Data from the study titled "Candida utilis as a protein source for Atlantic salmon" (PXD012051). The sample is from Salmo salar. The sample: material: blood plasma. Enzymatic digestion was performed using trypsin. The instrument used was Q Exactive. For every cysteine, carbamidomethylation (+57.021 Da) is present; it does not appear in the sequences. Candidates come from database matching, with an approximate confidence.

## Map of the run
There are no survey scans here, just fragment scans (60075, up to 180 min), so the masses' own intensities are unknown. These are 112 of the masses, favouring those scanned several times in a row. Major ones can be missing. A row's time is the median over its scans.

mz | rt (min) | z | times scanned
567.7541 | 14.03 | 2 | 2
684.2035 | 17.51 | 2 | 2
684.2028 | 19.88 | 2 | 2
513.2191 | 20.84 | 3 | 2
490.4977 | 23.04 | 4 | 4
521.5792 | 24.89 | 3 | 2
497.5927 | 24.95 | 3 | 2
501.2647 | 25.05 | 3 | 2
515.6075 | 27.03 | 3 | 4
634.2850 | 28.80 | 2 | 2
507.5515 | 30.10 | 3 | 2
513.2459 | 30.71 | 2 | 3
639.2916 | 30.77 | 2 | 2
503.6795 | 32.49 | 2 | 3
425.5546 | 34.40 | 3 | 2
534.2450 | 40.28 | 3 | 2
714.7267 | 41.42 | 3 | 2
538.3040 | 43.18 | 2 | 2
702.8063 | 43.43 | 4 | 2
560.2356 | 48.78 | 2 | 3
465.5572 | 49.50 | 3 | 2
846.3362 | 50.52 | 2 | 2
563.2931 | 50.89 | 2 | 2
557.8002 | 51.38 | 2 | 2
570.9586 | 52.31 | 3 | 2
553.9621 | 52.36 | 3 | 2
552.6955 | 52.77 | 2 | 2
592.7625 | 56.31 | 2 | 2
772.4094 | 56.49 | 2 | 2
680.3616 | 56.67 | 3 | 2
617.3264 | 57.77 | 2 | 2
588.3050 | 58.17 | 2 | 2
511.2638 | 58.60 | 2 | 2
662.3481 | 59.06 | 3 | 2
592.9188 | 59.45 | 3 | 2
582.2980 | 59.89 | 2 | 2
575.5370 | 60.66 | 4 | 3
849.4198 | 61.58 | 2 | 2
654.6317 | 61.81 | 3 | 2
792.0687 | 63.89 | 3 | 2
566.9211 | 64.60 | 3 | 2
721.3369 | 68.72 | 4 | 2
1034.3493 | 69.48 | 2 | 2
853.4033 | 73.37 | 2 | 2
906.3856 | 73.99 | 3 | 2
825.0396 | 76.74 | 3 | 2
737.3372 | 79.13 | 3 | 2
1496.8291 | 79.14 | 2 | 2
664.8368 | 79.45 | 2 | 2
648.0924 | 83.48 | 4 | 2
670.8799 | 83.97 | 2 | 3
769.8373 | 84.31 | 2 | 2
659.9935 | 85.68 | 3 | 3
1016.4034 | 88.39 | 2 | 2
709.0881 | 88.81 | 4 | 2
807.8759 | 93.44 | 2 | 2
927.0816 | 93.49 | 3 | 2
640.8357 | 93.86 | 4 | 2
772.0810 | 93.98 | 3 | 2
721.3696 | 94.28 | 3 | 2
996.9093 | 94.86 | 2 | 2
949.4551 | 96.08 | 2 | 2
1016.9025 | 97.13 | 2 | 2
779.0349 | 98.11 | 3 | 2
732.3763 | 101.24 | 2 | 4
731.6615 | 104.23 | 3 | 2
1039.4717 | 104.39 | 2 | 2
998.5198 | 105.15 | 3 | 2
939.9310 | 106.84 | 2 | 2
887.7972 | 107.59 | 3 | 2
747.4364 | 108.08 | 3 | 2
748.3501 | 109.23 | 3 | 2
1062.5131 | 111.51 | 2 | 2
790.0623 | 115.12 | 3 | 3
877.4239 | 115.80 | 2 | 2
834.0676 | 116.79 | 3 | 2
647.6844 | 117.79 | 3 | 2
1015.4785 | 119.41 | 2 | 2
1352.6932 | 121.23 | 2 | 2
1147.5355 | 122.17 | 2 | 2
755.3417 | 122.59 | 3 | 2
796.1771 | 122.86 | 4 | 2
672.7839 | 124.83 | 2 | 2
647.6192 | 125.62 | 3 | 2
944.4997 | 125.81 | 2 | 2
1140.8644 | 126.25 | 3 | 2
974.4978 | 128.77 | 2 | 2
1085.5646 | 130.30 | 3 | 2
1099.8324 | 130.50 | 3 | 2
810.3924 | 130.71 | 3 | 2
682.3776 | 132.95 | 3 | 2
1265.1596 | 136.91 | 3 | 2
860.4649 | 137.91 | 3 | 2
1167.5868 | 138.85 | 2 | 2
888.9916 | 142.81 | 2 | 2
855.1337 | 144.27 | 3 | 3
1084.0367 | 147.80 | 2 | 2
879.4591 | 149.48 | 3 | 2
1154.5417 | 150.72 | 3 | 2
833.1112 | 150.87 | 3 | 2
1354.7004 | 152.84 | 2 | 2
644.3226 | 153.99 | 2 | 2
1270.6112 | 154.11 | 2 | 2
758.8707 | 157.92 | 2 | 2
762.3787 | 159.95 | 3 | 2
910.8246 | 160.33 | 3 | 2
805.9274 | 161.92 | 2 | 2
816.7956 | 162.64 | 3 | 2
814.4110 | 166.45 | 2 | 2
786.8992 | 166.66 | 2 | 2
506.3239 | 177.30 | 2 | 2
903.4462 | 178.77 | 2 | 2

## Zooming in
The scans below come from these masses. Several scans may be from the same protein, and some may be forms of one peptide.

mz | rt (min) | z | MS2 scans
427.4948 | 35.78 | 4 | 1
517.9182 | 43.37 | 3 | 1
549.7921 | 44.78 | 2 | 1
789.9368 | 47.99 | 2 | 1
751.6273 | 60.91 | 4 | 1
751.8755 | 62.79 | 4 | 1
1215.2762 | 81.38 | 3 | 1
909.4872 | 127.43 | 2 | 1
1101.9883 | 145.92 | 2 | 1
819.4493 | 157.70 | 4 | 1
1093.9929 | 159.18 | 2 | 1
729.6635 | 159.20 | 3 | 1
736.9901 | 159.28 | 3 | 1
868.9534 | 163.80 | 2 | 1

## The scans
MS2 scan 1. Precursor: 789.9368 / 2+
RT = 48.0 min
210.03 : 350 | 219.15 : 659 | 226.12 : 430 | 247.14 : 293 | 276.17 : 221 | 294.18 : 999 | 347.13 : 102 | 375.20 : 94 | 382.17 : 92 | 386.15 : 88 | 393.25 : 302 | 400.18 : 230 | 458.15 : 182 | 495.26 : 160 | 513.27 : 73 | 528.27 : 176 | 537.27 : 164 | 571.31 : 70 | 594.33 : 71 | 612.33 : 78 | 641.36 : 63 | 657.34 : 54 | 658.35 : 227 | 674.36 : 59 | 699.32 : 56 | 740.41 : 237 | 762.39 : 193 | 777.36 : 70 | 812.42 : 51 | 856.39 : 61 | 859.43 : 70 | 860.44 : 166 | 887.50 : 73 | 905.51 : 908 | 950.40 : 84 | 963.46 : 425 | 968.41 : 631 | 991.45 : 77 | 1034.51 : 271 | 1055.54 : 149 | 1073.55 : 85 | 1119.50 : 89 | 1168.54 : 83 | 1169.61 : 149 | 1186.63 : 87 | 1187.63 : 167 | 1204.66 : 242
Peptide call: VFQGNKPTNSIVFK (99%)
Protein: Glucose-6-phosphate isomerase (LOC106587569, A0A1S3PV75)
Peak assignments:
a(2)	219.15
b(2)	247.14
y(2)-H2O	276.17
y(2)	294.18
b(3)	375.20
y(3)	393.25
int PTNS	400.18
int PTNSI	513.27
b(10)-H2O++	528.27
b(10)++	537.27
y(11)-NH3++	594.33
b(6)-NH3	657.34
y(12)-NH3++	658.35
b(6)	674.36
y(13)++	740.41
y(8)-H2O	887.50
y(8)	905.51
b(10)-H2O	1055.54
b(10)	1073.55
b(11)-NH3	1169.61
b(11)	1186.63
y(11)-NH3	1187.63
y(11)	1204.66

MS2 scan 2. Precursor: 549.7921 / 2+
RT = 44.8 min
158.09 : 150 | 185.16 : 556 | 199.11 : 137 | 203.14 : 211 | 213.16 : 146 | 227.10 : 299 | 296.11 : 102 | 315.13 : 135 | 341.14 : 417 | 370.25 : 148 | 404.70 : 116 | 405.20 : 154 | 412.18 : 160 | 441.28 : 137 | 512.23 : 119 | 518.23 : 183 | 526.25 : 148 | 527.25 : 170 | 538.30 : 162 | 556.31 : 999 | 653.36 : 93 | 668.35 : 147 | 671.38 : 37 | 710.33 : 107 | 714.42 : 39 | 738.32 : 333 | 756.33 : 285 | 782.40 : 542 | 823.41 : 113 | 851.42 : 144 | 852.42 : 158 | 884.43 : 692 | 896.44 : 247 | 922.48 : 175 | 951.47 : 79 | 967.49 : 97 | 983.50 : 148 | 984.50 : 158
Peptide call: KIQADPENAI (99%)
Protein: Phospholipid transfer protein-like (LOC106583677, A0A1S3P7R9)
Peak assignments:
y(2)	203.14
int QAD	315.13
int PEN	341.14
b(3)	370.25
b(4)	441.28
y(5)-NH3	526.25
b(5)-H2O	538.30
b(5)	556.31
b(6)	653.36
b(7)	782.40
b(8)	896.44
b(9)	967.49

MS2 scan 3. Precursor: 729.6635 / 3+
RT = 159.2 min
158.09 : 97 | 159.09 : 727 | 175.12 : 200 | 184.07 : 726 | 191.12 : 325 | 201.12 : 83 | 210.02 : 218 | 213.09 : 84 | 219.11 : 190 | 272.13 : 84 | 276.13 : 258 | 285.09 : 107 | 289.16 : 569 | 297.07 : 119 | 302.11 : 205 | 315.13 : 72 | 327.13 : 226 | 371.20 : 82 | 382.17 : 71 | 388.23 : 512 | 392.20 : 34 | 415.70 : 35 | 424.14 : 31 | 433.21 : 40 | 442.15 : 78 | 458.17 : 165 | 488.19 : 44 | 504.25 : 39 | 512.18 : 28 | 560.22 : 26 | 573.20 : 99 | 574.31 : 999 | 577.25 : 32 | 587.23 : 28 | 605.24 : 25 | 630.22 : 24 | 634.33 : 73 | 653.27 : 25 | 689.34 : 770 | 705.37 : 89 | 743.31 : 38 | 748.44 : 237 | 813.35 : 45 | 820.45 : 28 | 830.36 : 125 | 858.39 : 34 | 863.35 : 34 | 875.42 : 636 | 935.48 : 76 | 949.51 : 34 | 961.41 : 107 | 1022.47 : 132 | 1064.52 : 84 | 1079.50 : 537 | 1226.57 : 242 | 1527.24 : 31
Peptide call: AFGIDPDNMFGFWDWVGGR (99%)
Protein: Glucose-6-phosphate isomerase (LOC106587569, A0A1S3PV75)
Peak assignments:
y(1)-NH3	158.09
imm W	159.09
y(1)	175.12
a(2)	191.12
int DP	213.09
b(2)	219.11
y(3)-NH3	272.13
b(3)	276.13
y(3)	289.16
int WD	302.11
int PDN	327.13
b(4)-H2O	371.20
y(4)	388.23
int FGID	433.21
int DPDN	442.15
int PDNM	458.17
int WDW	488.19
b(5)	504.25
y(5)	574.31
int PDNMF	605.24
y(6)	689.34
b(8)-NH3	813.35
b(8)	830.36
y(7)-NH3	858.39
y(7)	875.42
b(9)	961.41
y(9)	1079.50
y(10)	1226.57

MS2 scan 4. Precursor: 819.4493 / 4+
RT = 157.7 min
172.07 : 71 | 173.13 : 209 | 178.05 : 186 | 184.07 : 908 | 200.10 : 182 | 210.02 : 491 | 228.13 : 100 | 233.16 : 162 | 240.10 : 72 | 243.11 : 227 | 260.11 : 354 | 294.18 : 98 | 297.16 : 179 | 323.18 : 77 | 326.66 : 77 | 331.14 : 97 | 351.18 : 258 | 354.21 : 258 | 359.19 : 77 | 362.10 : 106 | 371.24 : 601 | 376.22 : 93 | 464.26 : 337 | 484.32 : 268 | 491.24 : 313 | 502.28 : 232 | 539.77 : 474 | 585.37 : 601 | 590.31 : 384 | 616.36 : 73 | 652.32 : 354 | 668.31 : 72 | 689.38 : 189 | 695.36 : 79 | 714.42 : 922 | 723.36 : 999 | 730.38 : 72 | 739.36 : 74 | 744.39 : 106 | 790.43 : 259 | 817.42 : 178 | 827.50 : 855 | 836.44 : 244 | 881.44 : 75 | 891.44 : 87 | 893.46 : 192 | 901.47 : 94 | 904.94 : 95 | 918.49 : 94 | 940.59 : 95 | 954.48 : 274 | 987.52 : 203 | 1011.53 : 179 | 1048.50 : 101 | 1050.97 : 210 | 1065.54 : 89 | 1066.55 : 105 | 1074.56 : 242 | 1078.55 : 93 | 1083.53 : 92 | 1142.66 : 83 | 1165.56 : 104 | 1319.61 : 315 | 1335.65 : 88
Peptide call: FLLNQQICPAMNHAGLVLINSLLETIPVR (90%)
Protein: Phospholipid transfer protein-like (LOC106583677, A0A1S3P7R9)
Peak assignments:
a(2)	233.16
y(3)-NH3	354.21
y(3)	371.24
y(4)	484.32
y(5)	585.37
y(6)	714.42
b(6)	744.39
y(7)	827.50
b(16)++	904.94
y(8)	940.59
b(17)++	954.48

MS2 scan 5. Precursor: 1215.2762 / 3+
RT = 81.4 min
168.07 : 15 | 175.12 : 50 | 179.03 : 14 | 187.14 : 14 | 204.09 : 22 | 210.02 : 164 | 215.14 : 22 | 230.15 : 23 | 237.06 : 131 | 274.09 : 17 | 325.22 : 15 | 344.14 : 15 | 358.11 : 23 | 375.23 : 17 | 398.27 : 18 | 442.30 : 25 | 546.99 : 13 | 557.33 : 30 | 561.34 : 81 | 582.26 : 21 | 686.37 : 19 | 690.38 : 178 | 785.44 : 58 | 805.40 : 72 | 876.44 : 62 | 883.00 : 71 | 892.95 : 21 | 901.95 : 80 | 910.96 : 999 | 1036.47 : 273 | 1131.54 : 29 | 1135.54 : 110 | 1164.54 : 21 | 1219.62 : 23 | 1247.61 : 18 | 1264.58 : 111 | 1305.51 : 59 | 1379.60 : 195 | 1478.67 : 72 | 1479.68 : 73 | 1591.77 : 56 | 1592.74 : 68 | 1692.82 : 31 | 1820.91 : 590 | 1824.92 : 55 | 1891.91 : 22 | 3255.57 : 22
Peptide call: TTTRPATVSM[+15.9949]TTTPTTSSTTTTRASATTSVAQRPR with an M+1 precursor (35%); alternatively other (65%)
Peak assignments:
y(1)	175.12
b(17)++	876.44
b(18)-H2O++	910.96
b(12)-NH3	1247.61

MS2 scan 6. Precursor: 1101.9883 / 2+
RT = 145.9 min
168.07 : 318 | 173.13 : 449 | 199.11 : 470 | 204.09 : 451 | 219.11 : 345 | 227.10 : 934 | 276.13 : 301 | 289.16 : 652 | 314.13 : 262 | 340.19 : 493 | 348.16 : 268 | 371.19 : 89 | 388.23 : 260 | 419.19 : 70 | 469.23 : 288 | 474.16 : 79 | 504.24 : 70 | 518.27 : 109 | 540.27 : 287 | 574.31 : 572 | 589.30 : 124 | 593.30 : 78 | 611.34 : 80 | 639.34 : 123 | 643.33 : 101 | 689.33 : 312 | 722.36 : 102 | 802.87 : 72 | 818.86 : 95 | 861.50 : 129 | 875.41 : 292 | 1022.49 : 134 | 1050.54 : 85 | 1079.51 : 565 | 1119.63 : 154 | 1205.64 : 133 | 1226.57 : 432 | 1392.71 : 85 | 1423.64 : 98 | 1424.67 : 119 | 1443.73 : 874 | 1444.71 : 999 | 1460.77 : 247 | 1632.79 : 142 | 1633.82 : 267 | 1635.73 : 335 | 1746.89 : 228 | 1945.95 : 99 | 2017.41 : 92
Relative to scan 3, the neutral mass is about 15.99 Da heavier. Recurring here: scan 3's b(5), y(3), y(4), y(5), y(6), y(7), y(9) and y(10).
Peptide call: AFGIDPDNM[+15.9949]FGFWDWVGGR (99%)
Protein: Glucose-6-phosphate isomerase (LOC106587569, A0A1S3PV75)
Peak assignments:
b(2)	219.11
b(3)	276.13
y(3)	289.16
y(4)	388.23
int PDNM[+15.9949]	474.16
b(5)	504.24
y(9)++	540.27
y(5)	574.31
y(6)	689.33
y(7)	875.41
y(8)	1022.49
y(9)	1079.51
y(10)	1226.57
y(14)-CH4SO	1635.73

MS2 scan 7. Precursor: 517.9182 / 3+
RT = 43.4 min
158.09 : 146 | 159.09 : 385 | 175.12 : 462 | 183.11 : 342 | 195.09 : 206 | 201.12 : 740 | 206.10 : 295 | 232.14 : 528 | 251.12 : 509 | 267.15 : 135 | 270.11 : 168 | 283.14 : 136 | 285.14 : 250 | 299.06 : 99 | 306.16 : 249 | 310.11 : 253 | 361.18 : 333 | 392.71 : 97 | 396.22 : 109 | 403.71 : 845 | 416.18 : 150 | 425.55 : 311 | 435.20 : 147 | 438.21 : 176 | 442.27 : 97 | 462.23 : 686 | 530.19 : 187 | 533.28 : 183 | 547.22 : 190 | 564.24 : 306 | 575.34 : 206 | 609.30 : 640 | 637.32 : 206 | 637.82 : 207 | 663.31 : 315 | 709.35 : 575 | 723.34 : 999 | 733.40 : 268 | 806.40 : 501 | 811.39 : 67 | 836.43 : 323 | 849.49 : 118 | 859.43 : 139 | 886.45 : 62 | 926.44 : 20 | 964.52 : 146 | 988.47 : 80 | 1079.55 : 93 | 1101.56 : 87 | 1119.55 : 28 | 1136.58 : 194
Peptide call: MFHGDKINFTEGR (99%)
Protein: Glucose-6-phosphate isomerase (LOC106587569, A0A1S3PV75)
Peak assignments:
y(1)-NH3	158.09
y(1)	175.12
y(2)	232.14
a(2)	251.12
int HGD	310.11
y(3)	361.18
b(3)	416.18
int HGDK	438.21
y(4)	462.23
y(5)	609.30
y(11)++	637.32
y(11)++ 13C	637.82
y(6)	723.34
b(7)-H2O	811.39
y(7)	836.43
y(8)	964.52
y(9)	1079.55
y(10)-NH3	1119.55
y(10)	1136.58

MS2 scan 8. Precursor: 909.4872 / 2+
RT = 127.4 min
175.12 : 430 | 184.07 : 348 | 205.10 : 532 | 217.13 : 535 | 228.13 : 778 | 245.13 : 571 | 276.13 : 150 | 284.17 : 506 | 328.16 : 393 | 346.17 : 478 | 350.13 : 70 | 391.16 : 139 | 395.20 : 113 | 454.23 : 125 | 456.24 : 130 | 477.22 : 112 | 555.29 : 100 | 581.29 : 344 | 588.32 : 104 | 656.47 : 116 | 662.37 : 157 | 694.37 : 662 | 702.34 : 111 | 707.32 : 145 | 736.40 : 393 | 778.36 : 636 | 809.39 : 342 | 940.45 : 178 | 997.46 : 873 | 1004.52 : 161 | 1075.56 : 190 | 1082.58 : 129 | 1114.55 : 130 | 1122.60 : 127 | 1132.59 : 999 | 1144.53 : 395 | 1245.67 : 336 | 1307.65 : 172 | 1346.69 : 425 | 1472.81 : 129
Peptide call: LNPFTLGALIAMYEHK (99%)
Protein: Glucose-6-phosphate isomerase (LOC106587569, A0A1S3PV75)
Peak assignments:
b(2)	228.13
y(2)	284.17
int PFT-H2O	328.16
int PFT	346.17
y(3)-H2O	395.20
b(5)-H2O	555.29
y(5)	707.32
y(6)	778.36
y(8)	1004.52
y(9)	1075.56
y(10)-H2O	1114.55
y(10)	1132.59
y(11)	1245.67
y(12)	1346.69

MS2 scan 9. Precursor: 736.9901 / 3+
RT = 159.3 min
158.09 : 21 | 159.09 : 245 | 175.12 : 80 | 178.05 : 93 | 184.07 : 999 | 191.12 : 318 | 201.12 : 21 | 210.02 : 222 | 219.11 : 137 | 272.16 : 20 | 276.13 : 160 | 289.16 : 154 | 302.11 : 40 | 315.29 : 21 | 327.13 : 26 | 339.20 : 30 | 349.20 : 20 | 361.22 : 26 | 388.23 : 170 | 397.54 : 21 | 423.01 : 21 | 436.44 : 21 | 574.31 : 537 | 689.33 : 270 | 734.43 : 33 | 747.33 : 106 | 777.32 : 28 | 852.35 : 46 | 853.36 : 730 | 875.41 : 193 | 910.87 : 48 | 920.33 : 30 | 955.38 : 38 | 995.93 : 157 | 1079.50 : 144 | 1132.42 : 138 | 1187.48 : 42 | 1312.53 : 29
Against scan 3, the neutral mass is about 21.98 Da heavier. Recurring here: that scan's b(3), y(1), y(3), y(4), y(5), y(6), y(7) and y(9). Moved by the same mass: that scan's b(8) to 852.35.
Peptide call: AFGIDPDNMFGFWDWVGGR + a sodium ion in place of a proton (+21.982 Da) (site open) (90%)
Protein: Glucose-6-phosphate isomerase (LOC106587569, A0A1S3PV75)
Peak assignments:
y(1)-NH3	158.09
imm W	159.09
y(1)	175.12
a(2)	191.12
b(2)	219.11
b(3)	276.13
y(3)	289.16
int WD	302.11
y(4)	388.23
y(5)	574.31
y(6)	689.33
b(8)	852.35
y(14)++	853.36
y(7)	875.41
y(15)++	910.87
y(17)++	995.93
y(9)	1079.50
b(11)	1187.48

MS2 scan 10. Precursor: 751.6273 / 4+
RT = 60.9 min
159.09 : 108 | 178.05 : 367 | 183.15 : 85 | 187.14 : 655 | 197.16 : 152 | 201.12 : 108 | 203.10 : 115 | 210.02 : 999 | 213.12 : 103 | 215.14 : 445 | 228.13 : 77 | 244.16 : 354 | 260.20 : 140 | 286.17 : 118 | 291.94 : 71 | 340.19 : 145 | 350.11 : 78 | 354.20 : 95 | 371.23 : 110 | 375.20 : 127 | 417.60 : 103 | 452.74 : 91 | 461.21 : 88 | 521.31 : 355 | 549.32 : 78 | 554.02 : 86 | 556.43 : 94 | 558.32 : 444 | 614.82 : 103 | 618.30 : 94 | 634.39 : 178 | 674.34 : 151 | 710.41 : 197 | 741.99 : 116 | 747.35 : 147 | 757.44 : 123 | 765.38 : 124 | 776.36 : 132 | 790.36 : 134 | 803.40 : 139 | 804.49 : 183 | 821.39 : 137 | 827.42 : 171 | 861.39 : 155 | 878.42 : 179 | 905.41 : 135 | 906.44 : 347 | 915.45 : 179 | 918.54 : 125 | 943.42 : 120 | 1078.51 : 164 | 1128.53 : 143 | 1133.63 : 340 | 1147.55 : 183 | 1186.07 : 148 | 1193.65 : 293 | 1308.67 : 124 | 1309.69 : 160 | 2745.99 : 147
Peptide call: KIEPELHGSNEVHSHDSSTNGLINFIK with an M+1 precursor (70%); alternatively KIEPELHGSN[+0.9840]EVHSHDSSTNGLINFIK (20%); alternatively other (10%)
Deamidation and a 13C precursor both add about 1 Da.
Protein: Glucose-6-phosphate isomerase (LOC106587569, A0A1S3PV75)
Peak assignments under the best match:
y(2)	260.20
int IEP	340.19
b(3)-NH3	354.20
b(3)	371.23
int INF	375.20
b(8)++	452.74
y(4)	521.31
y(5)	634.39
b(6)	710.41
b(22)+++	790.36
y(7)	804.49
b(16)++	905.41
y(8)	918.54
y(20)++	1078.51
b(21)++	1128.53
y(11)	1193.65
y(12)	1308.67
y(12) 13C	1309.69

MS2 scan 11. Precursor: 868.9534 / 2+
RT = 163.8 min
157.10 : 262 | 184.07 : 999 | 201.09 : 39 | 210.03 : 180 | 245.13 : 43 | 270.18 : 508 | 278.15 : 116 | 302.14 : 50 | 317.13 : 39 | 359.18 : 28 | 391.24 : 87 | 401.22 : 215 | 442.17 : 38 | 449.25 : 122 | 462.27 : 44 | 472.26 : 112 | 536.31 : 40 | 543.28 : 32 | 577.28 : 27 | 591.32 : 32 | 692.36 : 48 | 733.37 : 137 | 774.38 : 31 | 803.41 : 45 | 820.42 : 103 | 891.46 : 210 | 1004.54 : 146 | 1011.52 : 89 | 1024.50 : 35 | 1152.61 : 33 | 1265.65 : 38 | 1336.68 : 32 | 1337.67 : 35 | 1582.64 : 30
Peptide call: [+43.0058]-ILMANFLAQTEALMK (90%)
Protein: Glucose-6-phosphate isomerase (LOC106587569, A0A1S3PV75)
Peak assignments:
b(1)	157.10
int EA	201.09
int LM	245.13
b(2)	270.18
y(2)	278.15
int TEA	302.14
int MAN	317.13
y(3)	391.24
b(3)	401.22
y(4)	462.27
b(4)	472.26
y(5)	591.32
y(6)	692.36
b(6)	733.37
y(7)	820.42
y(8)	891.46
y(9)	1004.54
y(11)	1265.65

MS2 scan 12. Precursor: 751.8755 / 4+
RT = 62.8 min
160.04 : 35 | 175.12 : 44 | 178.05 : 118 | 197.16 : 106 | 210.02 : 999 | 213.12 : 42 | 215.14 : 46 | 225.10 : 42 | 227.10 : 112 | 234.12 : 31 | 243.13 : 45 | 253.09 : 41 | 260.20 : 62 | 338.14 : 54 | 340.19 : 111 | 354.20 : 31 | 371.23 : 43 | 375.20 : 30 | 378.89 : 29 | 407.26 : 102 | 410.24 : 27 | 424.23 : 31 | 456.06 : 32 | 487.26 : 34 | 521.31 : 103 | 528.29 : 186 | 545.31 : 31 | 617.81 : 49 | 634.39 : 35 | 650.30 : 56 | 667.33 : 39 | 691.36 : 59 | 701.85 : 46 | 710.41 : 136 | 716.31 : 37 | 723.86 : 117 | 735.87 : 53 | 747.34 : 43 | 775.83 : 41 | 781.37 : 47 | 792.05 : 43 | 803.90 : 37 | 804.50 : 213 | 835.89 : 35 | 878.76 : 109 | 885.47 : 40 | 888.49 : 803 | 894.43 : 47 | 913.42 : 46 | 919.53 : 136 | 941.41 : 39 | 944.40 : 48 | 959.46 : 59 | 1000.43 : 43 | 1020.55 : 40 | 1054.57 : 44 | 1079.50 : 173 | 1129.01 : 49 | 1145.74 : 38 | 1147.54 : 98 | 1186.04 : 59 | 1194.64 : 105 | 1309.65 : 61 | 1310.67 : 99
Peptide call: KIEPELHGSNEVHSHDSSTN[+0.9840]GLINFIK with an M+1 precursor (90%)
Protein: Glucose-6-phosphate isomerase (LOC106587569, A0A1S3PV75)
Peak assignments:
y(2)	260.20
int IEP	340.19
b(3)-NH3	354.20
b(3)	371.23
int INF	375.20
y(3)	407.26
b(7)++	424.23
b(9)-H2O++	487.26
y(4)	521.31
b(11)++	617.81
y(5)	634.39
b(12)++	667.33
b(6)	710.41
y(13)++	723.86
b(13)++	735.87
y(7)	804.50
y(8)	919.53
b(21)++	1129.01
y(21)++	1147.54
y(11)	1194.64

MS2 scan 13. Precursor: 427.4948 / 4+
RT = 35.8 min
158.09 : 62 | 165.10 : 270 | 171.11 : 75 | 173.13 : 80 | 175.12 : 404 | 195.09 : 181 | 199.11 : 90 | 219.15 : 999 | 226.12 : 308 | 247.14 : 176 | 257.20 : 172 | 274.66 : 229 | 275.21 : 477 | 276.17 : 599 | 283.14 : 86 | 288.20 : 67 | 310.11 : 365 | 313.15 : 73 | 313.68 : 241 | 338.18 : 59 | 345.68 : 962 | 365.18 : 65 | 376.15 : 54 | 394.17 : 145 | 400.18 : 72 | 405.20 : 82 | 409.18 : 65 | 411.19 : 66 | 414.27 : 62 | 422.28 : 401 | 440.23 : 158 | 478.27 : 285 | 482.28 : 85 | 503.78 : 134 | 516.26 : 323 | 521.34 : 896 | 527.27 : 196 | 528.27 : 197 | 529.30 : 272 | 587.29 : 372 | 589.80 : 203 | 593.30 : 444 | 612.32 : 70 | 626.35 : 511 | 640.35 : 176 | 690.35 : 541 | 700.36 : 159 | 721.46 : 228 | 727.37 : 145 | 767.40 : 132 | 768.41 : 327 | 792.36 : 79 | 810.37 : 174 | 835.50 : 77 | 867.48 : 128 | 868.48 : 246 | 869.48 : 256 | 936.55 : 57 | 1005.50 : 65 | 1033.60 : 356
Relative to scan 1, the neutral mass is about 128.09 Da heavier. Recurring here: that scan's b(2). Moved by the same mass: scan 1's y(2) to 422.28 (y(3) here), y(3) to 521.34 (y(4) here), y(8) to 1033.60 (y(9) here).
Peptide call: VFQGNKPTNSIVFKK (99%)
Protein: Glucose-6-phosphate isomerase (LOC106587569, A0A1S3PV75)
Peak assignments:
a(2)	219.15
b(2)	247.14
y(2)-H2O	257.20
y(2)	275.21
int PTN	313.15
int PTNS	400.18
y(3)	422.28
y(4)	521.34
b(10)-H2O++	528.27
y(6)	721.46
y(7)	835.50
y(8)	936.55
y(9)	1033.60
Looks chimeric with: YPDLM[+15.9949]AK, charge 2, m/z 427.21; its peaks: y(3) 365.18, b(3) 376.15, y(4) 478.27, y(5) 593.30, y(6) 690.35

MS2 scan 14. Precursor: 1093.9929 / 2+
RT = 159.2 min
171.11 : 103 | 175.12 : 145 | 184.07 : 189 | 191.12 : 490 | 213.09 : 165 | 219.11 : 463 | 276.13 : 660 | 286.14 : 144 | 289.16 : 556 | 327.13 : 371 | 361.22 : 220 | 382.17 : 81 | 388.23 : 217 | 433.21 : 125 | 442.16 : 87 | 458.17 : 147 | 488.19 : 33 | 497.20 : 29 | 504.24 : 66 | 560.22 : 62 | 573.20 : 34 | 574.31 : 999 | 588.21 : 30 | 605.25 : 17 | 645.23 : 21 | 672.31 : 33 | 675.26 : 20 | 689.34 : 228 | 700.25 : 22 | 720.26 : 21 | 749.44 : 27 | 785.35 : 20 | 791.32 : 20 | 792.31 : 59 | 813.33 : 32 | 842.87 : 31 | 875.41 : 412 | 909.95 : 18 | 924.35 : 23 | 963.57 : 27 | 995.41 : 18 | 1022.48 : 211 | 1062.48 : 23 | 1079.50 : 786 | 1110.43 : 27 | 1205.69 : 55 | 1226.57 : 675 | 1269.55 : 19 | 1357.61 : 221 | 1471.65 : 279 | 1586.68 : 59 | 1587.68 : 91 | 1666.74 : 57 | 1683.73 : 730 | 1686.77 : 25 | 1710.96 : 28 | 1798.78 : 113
The same neutral mass as scan 3, at another charge and at about the same time. Recurring here: that scan's y(1), y(3), y(4), y(5), y(6), y(7), y(9) and y(10).
Peptide call: AFGIDPDNMFGFWDWVGGR (99%)
Protein: Glucose-6-phosphate isomerase (LOC106587569, A0A1S3PV75)
Peak assignments:
int GI	171.11
y(1)	175.12
a(2)	191.12
int DP	213.09
b(2)	219.11
b(3)	276.13
int GID	286.14
y(3)	289.16
int PDN	327.13
y(4)	388.23
int FGID	433.21
int DPDN	442.16
int PDNM	458.17
int WDW	488.19
b(5)	504.24
y(5)	574.31
y(6)-NH3	672.31
y(6)	689.34
b(8)-NH3	813.33
y(7)	875.41
y(8)	1022.48
y(9)-NH3	1062.48
y(9)	1079.50
y(10)	1226.57
y(11)	1357.61
y(12)	1471.65
y(13)	1586.68
y(13) 13C	1587.68
y(14)	1683.73
y(15)	1798.78

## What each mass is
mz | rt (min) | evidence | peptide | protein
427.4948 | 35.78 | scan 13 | VFQGNKPTNSIVFKK | Glucose-6-phosphate isomerase (A0A1S3PV75)
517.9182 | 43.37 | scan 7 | MFHGDKINFTEGR | Glucose-6-phosphate isomerase (A0A1S3PV75)
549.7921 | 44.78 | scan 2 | KIQADPENAI | Phospholipid transfer protein-like (A0A1S3P7R9)
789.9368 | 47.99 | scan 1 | VFQGNKPTNSIVFK | Glucose-6-phosphate isomerase (A0A1S3PV75)
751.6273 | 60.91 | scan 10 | KIEPELHGSNEVHSHDSSTNGLINFIK with an M+1 precursor (uncertain) | Glucose-6-phosphate isomerase (A0A1S3PV75)
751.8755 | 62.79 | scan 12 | KIEPELHGSNEVHSHDSSTN[+0.9840]GLINFIK with an M+1 precursor | Glucose-6-phosphate isomerase (A0A1S3PV75)
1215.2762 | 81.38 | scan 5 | TTTRPATVSM[+15.9949]TTTPTTSSTTTTRASATTSVAQRPR with an M+1 precursor (only a guess) | -
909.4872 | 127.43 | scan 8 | LNPFTLGALIAMYEHK | Glucose-6-phosphate isomerase (A0A1S3PV75)
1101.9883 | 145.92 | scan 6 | AFGIDPDNM[+15.9949]FGFWDWVGGR | Glucose-6-phosphate isomerase (A0A1S3PV75)
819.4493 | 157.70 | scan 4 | FLLNQQICPAMNHAGLVLINSLLETIPVR | Phospholipid transfer protein-like (A0A1S3P7R9)
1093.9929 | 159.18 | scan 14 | AFGIDPDNMFGFWDWVGGR | Glucose-6-phosphate isomerase (A0A1S3PV75)
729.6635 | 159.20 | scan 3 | AFGIDPDNMFGFWDWVGGR | Glucose-6-phosphate isomerase (A0A1S3PV75)
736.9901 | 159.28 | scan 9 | AFGIDPDNMFGFWDWVGGR, carrying a sodium ion in place of a proton (+21.982 Da) at an undetermined site | Glucose-6-phosphate isomerase (A0A1S3PV75)
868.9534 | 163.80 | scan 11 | [+43.0058]-ILMANFLAQTEALMK | Glucose-6-phosphate isomerase (A0A1S3PV75)

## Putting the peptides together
- Scans 1, 3, 6, 7, 8, 9, 10, 11, 12, 13 and 14: 7 peptides of Glucose-6-phosphate isomerase (LOC106587569, A0A1S3PV75). These scans cover residues 83-95, 254-272, 423-437, 466-496 and 523-549 of its 553 residues.
- Scans 2 and 4: 2 peptides of Phospholipid transfer protein-like (LOC106583677, A0A1S3P7R9). These scans cover residues 180-208 and 477-486 of its 486 residues.